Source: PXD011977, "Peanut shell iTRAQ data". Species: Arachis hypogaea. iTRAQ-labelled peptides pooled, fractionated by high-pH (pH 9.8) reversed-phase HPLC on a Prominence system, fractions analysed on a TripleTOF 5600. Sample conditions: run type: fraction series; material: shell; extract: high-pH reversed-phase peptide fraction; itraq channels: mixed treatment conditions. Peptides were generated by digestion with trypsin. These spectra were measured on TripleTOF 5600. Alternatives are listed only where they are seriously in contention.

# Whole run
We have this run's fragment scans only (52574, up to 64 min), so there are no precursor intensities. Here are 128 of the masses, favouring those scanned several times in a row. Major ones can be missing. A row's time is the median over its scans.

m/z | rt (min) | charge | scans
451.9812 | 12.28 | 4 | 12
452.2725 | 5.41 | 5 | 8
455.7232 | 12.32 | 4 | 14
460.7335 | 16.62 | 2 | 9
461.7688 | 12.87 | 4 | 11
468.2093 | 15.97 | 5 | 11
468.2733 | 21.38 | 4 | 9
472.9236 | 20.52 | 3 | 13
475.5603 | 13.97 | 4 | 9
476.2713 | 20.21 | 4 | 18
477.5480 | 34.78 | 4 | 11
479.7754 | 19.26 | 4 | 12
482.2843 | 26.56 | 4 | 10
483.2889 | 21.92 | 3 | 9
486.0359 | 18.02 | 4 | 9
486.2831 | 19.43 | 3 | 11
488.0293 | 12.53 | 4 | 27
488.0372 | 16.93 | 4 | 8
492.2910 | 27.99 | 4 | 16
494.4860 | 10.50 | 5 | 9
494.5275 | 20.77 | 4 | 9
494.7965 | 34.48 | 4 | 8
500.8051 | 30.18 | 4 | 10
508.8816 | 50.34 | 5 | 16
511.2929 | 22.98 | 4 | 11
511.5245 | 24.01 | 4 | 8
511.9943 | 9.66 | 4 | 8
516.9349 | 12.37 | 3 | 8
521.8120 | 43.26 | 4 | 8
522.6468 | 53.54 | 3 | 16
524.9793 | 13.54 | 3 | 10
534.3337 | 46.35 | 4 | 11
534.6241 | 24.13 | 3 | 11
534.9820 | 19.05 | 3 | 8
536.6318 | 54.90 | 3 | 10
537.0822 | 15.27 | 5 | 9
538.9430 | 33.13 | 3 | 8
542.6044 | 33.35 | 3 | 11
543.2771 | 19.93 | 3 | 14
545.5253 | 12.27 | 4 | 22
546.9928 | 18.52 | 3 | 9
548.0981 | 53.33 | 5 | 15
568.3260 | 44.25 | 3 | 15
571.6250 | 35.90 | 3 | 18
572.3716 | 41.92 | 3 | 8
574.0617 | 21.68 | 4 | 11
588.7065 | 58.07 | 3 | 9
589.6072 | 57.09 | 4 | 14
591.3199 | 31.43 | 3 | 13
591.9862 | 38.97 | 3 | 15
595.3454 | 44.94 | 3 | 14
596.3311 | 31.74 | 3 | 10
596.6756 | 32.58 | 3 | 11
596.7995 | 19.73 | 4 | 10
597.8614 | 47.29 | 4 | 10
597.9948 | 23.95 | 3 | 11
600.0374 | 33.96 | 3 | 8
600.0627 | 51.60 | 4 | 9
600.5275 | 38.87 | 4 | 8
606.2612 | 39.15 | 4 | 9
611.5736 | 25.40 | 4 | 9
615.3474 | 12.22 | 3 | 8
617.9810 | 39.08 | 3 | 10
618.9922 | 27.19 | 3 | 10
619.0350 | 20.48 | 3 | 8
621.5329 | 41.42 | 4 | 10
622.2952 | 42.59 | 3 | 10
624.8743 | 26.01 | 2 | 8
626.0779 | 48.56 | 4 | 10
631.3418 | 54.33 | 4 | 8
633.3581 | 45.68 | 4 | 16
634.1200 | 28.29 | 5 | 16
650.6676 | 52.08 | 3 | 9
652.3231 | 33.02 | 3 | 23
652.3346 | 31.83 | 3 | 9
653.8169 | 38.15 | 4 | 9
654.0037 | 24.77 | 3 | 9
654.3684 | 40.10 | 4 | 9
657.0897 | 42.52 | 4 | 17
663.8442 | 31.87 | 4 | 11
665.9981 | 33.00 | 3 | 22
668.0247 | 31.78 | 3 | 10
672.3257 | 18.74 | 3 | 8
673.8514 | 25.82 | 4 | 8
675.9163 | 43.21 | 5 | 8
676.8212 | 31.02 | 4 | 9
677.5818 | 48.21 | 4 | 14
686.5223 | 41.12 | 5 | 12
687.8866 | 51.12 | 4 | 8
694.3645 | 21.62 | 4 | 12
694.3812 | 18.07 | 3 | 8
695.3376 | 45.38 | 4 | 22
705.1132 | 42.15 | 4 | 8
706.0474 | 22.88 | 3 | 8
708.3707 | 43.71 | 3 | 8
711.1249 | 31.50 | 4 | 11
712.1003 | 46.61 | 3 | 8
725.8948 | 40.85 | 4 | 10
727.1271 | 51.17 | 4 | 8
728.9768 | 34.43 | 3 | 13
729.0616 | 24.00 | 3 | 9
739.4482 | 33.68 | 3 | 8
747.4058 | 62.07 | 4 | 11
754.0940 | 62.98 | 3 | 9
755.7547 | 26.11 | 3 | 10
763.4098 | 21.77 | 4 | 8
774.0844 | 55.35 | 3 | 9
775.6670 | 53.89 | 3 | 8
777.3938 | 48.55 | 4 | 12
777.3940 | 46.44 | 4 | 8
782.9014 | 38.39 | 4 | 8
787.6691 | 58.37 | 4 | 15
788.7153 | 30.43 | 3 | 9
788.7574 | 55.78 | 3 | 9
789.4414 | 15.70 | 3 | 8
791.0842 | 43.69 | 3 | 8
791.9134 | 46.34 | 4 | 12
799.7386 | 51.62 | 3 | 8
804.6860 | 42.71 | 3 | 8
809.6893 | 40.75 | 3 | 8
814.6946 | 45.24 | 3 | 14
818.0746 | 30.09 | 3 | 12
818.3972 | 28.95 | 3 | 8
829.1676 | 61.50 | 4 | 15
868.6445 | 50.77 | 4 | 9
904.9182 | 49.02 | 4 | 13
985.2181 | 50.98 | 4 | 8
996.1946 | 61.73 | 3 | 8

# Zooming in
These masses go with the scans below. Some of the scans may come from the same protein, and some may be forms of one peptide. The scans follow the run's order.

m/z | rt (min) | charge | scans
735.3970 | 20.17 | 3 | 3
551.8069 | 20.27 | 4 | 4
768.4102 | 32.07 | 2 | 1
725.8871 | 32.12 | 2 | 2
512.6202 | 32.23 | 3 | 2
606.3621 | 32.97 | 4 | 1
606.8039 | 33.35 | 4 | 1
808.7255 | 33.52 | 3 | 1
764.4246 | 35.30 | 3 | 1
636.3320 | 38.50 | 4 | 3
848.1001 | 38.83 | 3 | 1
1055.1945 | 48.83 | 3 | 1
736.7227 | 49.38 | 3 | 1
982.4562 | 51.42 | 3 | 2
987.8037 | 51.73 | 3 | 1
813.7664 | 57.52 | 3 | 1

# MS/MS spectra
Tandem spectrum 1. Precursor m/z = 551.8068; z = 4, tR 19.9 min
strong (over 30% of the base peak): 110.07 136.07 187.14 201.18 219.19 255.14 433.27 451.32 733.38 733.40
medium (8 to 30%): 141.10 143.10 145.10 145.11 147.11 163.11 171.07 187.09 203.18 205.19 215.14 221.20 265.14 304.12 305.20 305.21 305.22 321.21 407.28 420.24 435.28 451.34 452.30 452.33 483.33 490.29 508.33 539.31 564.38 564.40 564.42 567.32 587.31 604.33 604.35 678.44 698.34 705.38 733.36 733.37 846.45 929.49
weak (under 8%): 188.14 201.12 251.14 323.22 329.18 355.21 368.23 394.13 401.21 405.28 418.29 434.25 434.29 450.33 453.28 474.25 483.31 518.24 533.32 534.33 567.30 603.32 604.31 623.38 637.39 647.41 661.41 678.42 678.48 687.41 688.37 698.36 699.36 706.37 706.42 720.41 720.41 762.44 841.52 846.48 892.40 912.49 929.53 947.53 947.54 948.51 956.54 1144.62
Match: (itraq8)-QGNEITISTDYNIK(itraq8)
Est. probability: 99%
Not ruled out: n/a
Fragment matches:
451.32 → y1
564.40 → y2
678.44 → y3
841.52 → y4
956.54 → y5
1144.62 → y7
433.27 → b1
490.29 → b2
604.33 → b3
733.38 → b4
846.45 → b5
434.29 → y1-NH3
661.41 → y3-NH3
587.31 → b3-NH3
929.49 → b6-H2O
405.28 → a1
705.38 → a4
136.07 → immonium Y

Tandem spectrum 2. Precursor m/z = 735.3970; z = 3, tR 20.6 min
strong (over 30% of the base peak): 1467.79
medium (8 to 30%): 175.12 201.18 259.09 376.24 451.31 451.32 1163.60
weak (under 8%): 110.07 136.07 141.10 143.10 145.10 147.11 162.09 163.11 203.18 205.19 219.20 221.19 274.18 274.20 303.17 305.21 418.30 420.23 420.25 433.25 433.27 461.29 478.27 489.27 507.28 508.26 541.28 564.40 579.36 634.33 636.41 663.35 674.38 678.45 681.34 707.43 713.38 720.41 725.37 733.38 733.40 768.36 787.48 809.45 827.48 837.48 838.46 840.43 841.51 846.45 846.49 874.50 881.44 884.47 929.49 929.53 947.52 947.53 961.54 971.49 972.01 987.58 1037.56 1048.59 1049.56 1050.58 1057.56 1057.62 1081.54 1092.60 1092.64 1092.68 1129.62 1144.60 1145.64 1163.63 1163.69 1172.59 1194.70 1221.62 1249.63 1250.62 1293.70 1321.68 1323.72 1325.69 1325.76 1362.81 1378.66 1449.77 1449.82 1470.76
Same neutral mass as scan 1, at another charge. Shared peaks include scan 1's b1, b4, b5, y1, y2, y3, y4 and y7.
Match: (itraq8)-QGNEITISTDYNIK(itraq8)
Est. probability: 90%
Not ruled out: n/a
Fragment matches:
451.32 → y1
564.40 → y2
678.45 → y3
841.51 → y4
1057.56 → y6
1144.60 → y7
433.27 → b1
733.38 → b4
846.45 → b5
947.52 → b6
929.49 → b6-H2O
1129.62 → b8-H2O
136.07 → immonium Y
305.21 → cleaved tag

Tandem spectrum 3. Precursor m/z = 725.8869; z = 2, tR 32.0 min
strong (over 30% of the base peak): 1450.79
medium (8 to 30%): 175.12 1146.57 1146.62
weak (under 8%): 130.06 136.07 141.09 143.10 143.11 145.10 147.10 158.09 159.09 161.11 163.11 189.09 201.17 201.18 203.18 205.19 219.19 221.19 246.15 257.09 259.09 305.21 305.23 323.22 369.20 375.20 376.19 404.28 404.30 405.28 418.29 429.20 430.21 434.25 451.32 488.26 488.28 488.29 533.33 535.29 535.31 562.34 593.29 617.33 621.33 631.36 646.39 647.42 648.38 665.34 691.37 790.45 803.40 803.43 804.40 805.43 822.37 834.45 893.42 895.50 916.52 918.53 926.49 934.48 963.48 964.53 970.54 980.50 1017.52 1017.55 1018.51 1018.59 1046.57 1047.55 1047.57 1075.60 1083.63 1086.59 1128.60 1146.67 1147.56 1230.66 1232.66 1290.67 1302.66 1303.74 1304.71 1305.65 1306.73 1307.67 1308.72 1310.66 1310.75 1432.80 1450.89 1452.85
Match: (itraq8)-ETLWELAER
Est. probability: 90%
Not ruled out: n/a
Fragment matches:
175.12 → y1
375.20 → y3
488.28 → y4
617.33 → y5
803.40 → y6
1017.52 → y8
434.25 → b1
535.31 → b2
648.38 → b3
834.45 → b4
963.48 → b5
158.09 → y1-NH3
159.09 → immonium W

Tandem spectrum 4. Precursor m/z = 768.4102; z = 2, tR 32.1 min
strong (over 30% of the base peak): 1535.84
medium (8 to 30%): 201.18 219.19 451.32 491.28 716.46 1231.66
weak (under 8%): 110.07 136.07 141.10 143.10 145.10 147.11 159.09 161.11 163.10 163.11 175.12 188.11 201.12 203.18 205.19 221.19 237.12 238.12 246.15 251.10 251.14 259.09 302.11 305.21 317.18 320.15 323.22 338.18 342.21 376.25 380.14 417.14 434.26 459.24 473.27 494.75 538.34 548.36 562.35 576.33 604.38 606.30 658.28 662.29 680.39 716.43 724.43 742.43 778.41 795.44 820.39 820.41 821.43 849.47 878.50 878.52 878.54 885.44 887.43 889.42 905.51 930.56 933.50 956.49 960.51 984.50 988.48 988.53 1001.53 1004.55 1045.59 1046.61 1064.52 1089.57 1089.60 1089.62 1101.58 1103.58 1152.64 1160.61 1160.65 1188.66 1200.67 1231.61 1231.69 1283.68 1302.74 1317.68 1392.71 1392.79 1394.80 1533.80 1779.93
Match: (itraq8)-ADDVDLMIIAR
Est. probability: 90%
Not ruled out: n/a
Fragment matches:
175.12 → y1
930.56 → y8
1045.59 → y9
1160.61 → y10
376.25 → b1
491.28 → b2
606.30 → b3
820.39 → b5
933.50 → b6
1064.52 → b7
342.21 → y3-NH3
473.27 → b2-H2O
1535.84 → precursor

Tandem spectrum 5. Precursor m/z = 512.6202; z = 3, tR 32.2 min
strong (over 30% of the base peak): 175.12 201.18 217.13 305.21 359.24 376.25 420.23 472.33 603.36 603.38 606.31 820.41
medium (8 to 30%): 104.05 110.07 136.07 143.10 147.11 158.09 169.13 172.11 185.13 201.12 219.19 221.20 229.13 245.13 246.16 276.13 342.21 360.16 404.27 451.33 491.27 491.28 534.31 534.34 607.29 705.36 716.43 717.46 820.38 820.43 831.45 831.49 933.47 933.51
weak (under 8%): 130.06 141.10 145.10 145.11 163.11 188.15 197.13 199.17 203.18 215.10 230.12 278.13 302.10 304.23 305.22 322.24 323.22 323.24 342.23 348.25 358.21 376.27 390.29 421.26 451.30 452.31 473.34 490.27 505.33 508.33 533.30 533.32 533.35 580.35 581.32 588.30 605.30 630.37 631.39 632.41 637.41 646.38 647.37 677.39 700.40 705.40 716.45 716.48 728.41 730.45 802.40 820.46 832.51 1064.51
The same neutral mass as scan 4, at another charge and at about the same time. The peaks in common include that scan's b1, b2, b3, b5, b7 and y1.
Match: (itraq8)-ADDVDLMIIAR
Est. probability: 99%
Not ruled out: n/a
Fragment matches:
175.12 → y1
246.16 → y2
359.24 → y3
472.33 → y4
603.36 → y5
716.45 → y6
831.49 → y7
376.25 → b1
491.28 → b2
606.31 → b3
705.36 → b4
820.41 → b5
933.47 → b6
1064.51 → b7
158.09 → y1-NH3
229.13 → y2-NH3
342.21 → y3-NH3
588.30 → b3-H2O
802.40 → b5-H2O
348.25 → a1
185.13 → internal IA
245.13 → internal LM
360.16 → internal DLM
104.05 → immonium M

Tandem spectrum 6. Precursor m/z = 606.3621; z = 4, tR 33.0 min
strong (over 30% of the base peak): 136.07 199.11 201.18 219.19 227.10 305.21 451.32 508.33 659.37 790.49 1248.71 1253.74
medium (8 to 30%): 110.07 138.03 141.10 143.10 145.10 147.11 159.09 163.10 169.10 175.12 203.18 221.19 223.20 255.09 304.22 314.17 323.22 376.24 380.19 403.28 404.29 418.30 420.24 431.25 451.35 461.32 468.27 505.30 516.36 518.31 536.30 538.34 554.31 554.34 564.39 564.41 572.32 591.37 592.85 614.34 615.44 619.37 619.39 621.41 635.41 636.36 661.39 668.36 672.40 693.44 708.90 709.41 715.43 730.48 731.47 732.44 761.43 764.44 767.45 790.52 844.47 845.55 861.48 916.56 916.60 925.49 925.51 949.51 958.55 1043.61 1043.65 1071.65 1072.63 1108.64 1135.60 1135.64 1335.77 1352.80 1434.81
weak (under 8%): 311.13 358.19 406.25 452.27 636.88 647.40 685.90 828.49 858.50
Match: (itraq8)-YRPGM(ox)PILSVVVPEIK(itraq8)
Est. probability: 98%
Not ruled out: n/a
Fragment matches:
451.32 → y1
564.41 → y2
693.44 → y3
790.49 → y4
468.27 → b1
925.49 → b5
1135.64 → b7
1248.71 → b8
668.36 → b9^2
1434.81 → b10
767.45 → b11^2
635.41 → y9-H2O^2
761.43 → b4-NH3
861.48 → b5-CH4SO
659.37 → b9-H2O^2
708.90 → b10-H2O^2
136.07 → immonium Y

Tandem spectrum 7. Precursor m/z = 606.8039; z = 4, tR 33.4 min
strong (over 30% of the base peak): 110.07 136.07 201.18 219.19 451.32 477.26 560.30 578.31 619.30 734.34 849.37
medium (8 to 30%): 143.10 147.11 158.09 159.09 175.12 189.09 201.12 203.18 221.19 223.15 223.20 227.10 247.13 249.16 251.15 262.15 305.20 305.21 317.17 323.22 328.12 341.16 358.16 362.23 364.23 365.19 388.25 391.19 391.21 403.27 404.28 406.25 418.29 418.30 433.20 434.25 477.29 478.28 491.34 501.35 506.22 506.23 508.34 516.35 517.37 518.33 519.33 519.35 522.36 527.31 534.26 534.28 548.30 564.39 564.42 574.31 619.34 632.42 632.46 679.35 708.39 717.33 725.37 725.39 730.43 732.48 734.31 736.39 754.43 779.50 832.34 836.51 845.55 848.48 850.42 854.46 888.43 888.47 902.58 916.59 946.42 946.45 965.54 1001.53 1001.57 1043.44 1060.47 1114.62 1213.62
Match: (itraq8)-GDTFYIIHINPN(deam)DLDESR
Est. probability: 95%
Not ruled out: n/a
Fragment matches:
175.12 → y1
262.15 → y2
391.19 → y3
506.22 → y4
619.30 → y5
734.34 → y6
849.37 → y7
946.42 → y8
1060.47 → y9
850.42 → y14^2
362.23 → b1
477.26 → b2
578.31 → b3
725.37 → b4
888.43 → b5
1001.53 → b6
1114.62 → b7
158.09 → y1-NH3
832.34 → y7-NH3
1043.44 → y9-NH3
560.30 → b3-H2O
364.23 → internal IIH
365.19 → internal HIN
110.07 → immonium H
136.07 → immonium Y
305.21 → cleaved tag

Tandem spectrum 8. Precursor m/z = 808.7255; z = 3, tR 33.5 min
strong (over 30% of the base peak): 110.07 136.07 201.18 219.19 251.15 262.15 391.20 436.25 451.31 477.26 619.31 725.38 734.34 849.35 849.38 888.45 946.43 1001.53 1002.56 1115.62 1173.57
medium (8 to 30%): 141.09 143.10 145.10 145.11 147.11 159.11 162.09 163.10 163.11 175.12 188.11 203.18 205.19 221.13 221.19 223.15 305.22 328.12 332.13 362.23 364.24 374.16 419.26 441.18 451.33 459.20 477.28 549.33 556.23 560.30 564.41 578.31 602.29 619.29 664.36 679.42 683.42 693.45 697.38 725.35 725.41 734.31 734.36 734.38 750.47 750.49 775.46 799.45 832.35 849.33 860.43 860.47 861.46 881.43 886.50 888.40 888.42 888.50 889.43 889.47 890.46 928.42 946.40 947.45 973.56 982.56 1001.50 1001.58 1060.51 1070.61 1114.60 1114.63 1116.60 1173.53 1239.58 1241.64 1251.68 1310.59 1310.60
The same neutral mass as scan 7, at another charge and at about the same time. The peaks in common include scan 7's b6, b7, y1, y2, y3, y5, y6 and y8.
Match: (itraq8)-GDTFYIIHINPN(deam)DLDESR
Est. probability: 99%
Not ruled out: n/a
Fragment matches:
175.12 → y1
262.15 → y2
391.20 → y3
619.31 → y5
734.34 → y6
849.35 → y7
946.40 → y8
1173.53 → y10
1310.60 → y11
362.23 → b1
477.26 → b2
578.31 → b3
725.38 → b4
888.45 → b5
1001.53 → b6
1114.60 → b7
1251.68 → b8
602.29 → y5-NH3
560.30 → b3-H2O
697.38 → a4
328.12 → internal PN(deam)D
556.23 → internal PN(deam)DLD
110.07 → immonium H
136.07 → immonium Y

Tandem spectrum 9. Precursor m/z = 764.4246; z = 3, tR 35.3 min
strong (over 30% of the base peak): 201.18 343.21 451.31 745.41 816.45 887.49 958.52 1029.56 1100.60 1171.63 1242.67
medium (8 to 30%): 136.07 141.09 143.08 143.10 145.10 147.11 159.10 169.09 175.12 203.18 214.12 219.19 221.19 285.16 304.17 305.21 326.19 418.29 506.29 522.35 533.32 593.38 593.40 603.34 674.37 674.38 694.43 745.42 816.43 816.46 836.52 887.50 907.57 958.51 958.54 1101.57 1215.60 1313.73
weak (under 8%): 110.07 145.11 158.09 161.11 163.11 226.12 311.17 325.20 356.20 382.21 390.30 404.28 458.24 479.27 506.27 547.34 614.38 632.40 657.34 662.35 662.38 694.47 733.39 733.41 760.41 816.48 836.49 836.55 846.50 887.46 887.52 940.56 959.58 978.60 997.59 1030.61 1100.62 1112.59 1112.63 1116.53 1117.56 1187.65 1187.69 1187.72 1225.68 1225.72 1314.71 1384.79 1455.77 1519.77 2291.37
Match: (itraq8)-SNPAAAAAAAAAAAAAATAAK(itraq8)
Est. probability: 99%
Not ruled out: n/a
Fragment matches:
451.31 → y1
522.35 → y2
593.40 → y3
694.43 → y4
836.52 → y6
907.57 → y7
978.60 → y8
506.29 → b2
603.34 → b3
674.38 → b4
745.41 → b5
816.46 → b6
887.49 → b7
958.52 → b8
1029.56 → b9
1100.60 → b10
1171.63 → b11
1242.67 → b12
1313.73 → b13
1455.77 → b15
657.34 → b4-NH3
214.12 → internal AAA
285.16 → internal AAAA
311.17 → internal PAAA
382.21 → internal PAAAA

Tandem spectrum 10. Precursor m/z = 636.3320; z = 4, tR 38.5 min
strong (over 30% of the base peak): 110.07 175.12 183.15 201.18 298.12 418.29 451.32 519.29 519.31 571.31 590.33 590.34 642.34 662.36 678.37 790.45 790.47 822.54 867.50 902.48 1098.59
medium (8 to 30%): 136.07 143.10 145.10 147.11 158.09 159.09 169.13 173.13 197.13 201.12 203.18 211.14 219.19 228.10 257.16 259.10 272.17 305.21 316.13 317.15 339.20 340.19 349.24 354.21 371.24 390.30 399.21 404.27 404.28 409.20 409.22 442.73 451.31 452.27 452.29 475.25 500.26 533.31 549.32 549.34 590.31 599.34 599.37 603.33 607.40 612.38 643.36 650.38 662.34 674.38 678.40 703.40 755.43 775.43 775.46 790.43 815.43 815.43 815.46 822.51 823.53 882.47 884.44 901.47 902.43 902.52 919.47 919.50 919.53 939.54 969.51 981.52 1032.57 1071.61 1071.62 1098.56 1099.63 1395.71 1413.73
Match: (itraq8)-IMEHSPVPMSPLESLASSAVR
Est. probability: 99%
Not ruled out: n/a
Fragment matches:
519.29 → y5
590.33 → y6
703.40 → y7
790.45 → y8
919.47 → y9
1032.57 → y10
418.29 → b1
549.34 → b2
678.37 → b3
815.43 → b4
902.48 → b5
500.26 → b6^2
1098.59 → b7
1413.73 → b10
158.09 → y1-NH3
257.16 → y2-NH3
901.47 → y9-H2O
442.73 → b5-H2O^2
981.52 → b6-H2O
1395.71 → b10-H2O
390.30 → a1
650.38 → a3
340.19 → internal PLE
110.07 → immonium H

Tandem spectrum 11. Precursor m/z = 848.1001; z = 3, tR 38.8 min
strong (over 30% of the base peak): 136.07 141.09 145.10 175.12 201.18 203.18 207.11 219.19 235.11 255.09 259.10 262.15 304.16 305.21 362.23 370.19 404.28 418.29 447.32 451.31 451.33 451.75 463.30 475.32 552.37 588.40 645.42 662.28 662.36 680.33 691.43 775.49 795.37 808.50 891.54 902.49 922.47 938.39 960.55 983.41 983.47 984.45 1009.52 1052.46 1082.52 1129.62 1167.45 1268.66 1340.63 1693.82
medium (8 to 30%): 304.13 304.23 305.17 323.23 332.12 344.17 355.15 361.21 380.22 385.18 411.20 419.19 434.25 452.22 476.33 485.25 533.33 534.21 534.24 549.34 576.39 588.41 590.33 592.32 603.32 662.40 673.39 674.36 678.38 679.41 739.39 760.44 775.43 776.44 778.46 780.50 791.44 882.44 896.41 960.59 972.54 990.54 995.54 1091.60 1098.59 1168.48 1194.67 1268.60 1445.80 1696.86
The same neutral mass as scan 10, at another charge and at about the same time. The peaks in common include scan 10's b1, b2, b3, b7 and y6.
Match: (itraq8)-IMEHSPVPMSPLESLASSAVR
Est. probability: 90%
Not ruled out: n/a
Fragment matches:
175.12 → y1
590.33 → y6
1129.62 → y11
674.36 → y13^2
418.29 → b1
549.34 → b2
678.38 → b3
451.75 → b5^2
1098.59 → b7
305.21 → cleaved tag

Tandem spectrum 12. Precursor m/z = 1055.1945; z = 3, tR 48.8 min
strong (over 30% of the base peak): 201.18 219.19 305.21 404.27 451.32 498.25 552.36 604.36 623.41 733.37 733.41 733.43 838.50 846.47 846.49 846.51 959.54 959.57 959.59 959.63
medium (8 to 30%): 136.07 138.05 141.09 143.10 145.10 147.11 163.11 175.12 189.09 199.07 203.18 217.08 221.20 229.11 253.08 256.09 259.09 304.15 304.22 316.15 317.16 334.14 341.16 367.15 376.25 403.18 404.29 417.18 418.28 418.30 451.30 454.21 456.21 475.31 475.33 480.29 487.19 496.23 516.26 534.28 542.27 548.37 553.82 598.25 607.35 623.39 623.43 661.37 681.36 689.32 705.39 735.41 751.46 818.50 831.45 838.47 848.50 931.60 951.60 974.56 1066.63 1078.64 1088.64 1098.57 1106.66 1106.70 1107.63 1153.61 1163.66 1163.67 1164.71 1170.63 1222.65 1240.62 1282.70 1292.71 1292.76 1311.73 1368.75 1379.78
Match: (itraq8)-VAEELIFGESEVTSGASSDLSQATK(itraq8)
Est. probability: 99%
Not ruled out: n/a
Fragment matches:
451.32 → y1
552.36 → y2
623.41 → y3
751.46 → y4
838.50 → y5
951.60 → y6
1066.63 → y7
1311.73 → y10
1368.75 → y11
404.29 → b1
475.31 → b2
604.36 → b3
733.41 → b4
846.49 → b5
959.57 → b6
1106.66 → b7
1163.66 → b8
1292.71 → b9
1222.65 → y9-H2O
1088.64 → b7-H2O
818.50 → a5
316.15 → internal SEV

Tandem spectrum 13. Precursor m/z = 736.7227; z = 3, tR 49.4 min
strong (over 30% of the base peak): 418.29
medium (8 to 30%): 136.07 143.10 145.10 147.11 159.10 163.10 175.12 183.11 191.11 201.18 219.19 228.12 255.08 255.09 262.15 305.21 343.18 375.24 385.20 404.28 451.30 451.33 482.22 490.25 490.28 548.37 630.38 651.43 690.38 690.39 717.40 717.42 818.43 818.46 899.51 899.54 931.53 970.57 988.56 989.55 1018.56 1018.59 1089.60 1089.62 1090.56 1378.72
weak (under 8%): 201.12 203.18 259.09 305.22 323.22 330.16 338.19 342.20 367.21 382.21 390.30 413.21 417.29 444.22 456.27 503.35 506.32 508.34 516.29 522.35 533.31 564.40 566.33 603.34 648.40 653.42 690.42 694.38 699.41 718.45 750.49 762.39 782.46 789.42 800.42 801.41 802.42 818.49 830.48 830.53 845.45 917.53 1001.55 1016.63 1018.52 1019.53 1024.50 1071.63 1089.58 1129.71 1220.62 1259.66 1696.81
Match: (itraq8)-IPDSISAMASLQSLDLSR
Est. probability: 99%
Not ruled out: n/a
Fragment matches:
175.12 → y1
262.15 → y2
375.24 → y3
490.25 → y4
603.34 → y5
690.38 → y6
818.43 → y7
931.53 → y8
1018.56 → y9
1089.58 → y10
1220.62 → y11
1378.72 → y13
418.29 → b1
630.38 → b3
717.40 → b4
830.48 → b5
917.53 → b6
988.56 → b7
800.42 → y7-H2O
801.41 → y7-NH3
699.41 → b4-H2O
899.51 → b6-H2O
970.57 → b7-H2O
1259.66 → b10-H2O
390.30 → a1
342.20 → internal LDL

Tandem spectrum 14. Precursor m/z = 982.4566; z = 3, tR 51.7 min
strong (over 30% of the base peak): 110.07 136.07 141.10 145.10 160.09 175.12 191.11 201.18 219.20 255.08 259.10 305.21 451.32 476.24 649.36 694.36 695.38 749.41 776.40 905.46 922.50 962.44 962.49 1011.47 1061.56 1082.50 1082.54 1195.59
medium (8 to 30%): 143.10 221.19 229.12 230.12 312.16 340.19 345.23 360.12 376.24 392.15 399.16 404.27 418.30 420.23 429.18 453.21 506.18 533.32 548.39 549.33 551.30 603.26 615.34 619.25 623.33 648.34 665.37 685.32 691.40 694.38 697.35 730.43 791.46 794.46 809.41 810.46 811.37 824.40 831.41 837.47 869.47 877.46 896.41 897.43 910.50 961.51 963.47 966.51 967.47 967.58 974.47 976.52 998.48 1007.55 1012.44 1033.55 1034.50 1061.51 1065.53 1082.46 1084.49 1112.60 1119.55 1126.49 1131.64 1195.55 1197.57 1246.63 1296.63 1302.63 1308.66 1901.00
Match: (itraq8)-VEN(deam)QEGVANFDEILAN(deam)SDAFMVAR
Est. probability: 95%
Not ruled out: n/a
Fragment matches:
175.12 → y1
345.23 → y3
623.33 → y5
694.36 → y6
809.41 → y7
1011.47 → y9
1082.50 → y10
1195.59 → y11
1308.66 → y12
404.27 → b1
533.32 → b2
648.34 → b3
776.40 → b4
905.46 → b5
962.49 → b6
1061.56 → b7
1246.63 → b9
877.46 → a5
1033.55 → a7
305.21 → cleaved tag

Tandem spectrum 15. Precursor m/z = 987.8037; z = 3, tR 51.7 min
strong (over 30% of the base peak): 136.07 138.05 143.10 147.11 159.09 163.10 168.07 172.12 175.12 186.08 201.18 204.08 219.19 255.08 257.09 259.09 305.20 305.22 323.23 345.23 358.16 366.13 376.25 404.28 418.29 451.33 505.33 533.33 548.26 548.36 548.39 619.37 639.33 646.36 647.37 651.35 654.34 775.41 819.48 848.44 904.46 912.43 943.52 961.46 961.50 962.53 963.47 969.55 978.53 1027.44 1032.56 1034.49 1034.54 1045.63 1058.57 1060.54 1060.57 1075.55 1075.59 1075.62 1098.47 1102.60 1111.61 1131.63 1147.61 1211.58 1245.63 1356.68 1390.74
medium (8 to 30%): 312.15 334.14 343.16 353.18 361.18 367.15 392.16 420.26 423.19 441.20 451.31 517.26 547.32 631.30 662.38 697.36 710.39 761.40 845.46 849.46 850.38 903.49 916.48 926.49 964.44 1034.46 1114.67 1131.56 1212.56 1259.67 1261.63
Match: (itraq8)-VENQEGVANFDEILAN(deam)SDAFM(ox)VAR at M+1
Est. probability: 80%
Not ruled out: n/a
Fragment matches:
175.12 → y1
345.23 → y3
639.33 → y5
912.43 → y8
1027.44 → y9
1098.47 → y10
1211.58 → y11
404.28 → b1
533.33 → b2
647.37 → b3
775.41 → b4
904.46 → b5
961.50 → b6
1060.57 → b7
1245.63 → b9
761.40 → y7-CH4SO
1034.49 → y10-CH4SO
505.33 → a2
619.37 → a3
1032.56 → a7
305.22 → cleaved tag

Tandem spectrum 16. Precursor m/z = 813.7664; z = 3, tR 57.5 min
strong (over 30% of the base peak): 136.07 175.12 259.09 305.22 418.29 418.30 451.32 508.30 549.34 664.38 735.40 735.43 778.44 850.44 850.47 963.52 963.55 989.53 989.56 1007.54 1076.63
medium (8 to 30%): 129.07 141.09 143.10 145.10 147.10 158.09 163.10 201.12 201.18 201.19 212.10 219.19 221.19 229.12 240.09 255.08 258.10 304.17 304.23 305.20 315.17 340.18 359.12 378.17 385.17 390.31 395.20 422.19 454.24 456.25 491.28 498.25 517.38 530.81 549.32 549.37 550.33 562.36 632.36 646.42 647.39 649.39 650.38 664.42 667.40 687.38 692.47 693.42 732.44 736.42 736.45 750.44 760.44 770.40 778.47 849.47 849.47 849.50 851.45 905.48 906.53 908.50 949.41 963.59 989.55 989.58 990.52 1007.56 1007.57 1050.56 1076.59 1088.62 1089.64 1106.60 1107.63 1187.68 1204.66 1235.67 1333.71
Match: (itraq8)-LMTQAGTVEQILDAGVLGYR
Est. probability: 99%
Not ruled out: n/a
Fragment matches:
175.12 → y1
395.20 → y3
508.30 → y4
664.38 → y6
735.40 → y7
850.44 → y8
963.52 → y9
1076.63 → y10
1204.66 → y11
1333.71 → y12
418.30 → b1
549.34 → b2
650.38 → b3
778.44 → b4
849.47 → b5
1007.54 → b7
1106.60 → b8
1235.67 → b9
158.09 → y1-NH3
378.17 → y3-NH3
760.44 → b4-H2O
989.53 → b7-H2O
990.52 → b7-NH3
1088.62 → b8-H2O
390.31 → a1
750.44 → a4
136.07 → immonium Y

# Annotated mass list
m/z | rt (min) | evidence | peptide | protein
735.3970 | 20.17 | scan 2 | (itraq8)-QGNEITISTDYNIK(itraq8) | Pyruvate kinase (A0A445DHF2)
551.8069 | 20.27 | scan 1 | (itraq8)-QGNEITISTDYNIK(itraq8) | Pyruvate kinase (A0A445DHF2)
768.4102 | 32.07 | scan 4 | (itraq8)-ADDVDLMIIAR | C2H2-type domain-containing protein (A0A445C8I5)
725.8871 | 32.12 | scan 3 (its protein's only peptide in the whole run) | (itraq8)-ETLWELAER | Phthiocerol/phthiodiolone dimycocerosyl transferase C-terminal domain-containing protein (A0A445E7G4) (rests on one peptide)
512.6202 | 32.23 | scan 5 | (itraq8)-ADDVDLMIIAR | C2H2-type domain-containing protein (A0A445C8I5)
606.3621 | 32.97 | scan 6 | (itraq8)-YRPGM(ox)PILSVVVPEIK(itraq8) | Pyruvate kinase (A0A445DHF2)
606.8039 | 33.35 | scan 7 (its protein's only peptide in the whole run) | (itraq8)-GDTFYIIHINPN(deam)DLDESR | UspA domain-containing protein (A0A445AJS0) (rests on one peptide)
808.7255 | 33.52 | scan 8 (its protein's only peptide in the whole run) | (itraq8)-GDTFYIIHINPN(deam)DLDESR | UspA domain-containing protein (A0A445AJS0) (rests on one peptide)
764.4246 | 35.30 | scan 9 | (itraq8)-SNPAAAAAAAAAAAAAATAAK(itraq8) | C2H2-type domain-containing protein (A0A445C8I5)
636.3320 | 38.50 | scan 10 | (itraq8)-IMEHSPVPMSPLESLASSAVR | Pyruvate kinase (A0A445DHF2)
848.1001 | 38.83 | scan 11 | (itraq8)-IMEHSPVPMSPLESLASSAVR | Pyruvate kinase (A0A445DHF2)
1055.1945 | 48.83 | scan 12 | (itraq8)-VAEELIFGESEVTSGASSDLSQATK(itraq8) | C2H2-type domain-containing protein (A0A445C8I5)
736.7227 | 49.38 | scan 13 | (itraq8)-IPDSISAMASLQSLDLSR | Protein kinase domain-containing protein (A0A444WNS0)
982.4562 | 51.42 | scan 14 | (itraq8)-VEN(deam)QEGVANFDEILAN(deam)SDAFMVAR | Pyruvate kinase (A0A445DHF2)
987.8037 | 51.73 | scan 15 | (itraq8)-VENQEGVANFDEILAN(deam)SDAFM(ox)VAR at M+1 (uncertain) | Pyruvate kinase (A0A445DHF2), if the peptide is right
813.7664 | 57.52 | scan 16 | (itraq8)-LMTQAGTVEQILDAGVLGYR | Protein kinase domain-containing protein (A0A444WNS0)

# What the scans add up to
- Scans 1, 2, 6, 10, 11 and 14: 4 peptides of Pyruvate kinase (Ahy_A04g020321, A0A445DHF2). These scans cover residues 102-115, 238-261, 365-385 and 411-426 of its 507 residues. Scan 15 may belong here too.
- Scans 4, 5, 9 and 12: 3 peptides of C2H2-type domain-containing protein (Ahy_A07g033220, A0A445C8I5). These scans cover residues 856-866, 989-1013 and 1120-1140 of its 1178 residues.
- Scans 13 and 16: 2 peptides of Protein kinase domain-containing protein (Ahy_Scaffold6g107852, A0A444WNS0). These scans cover residues 161-178 and 969-988 of its 1099 residues.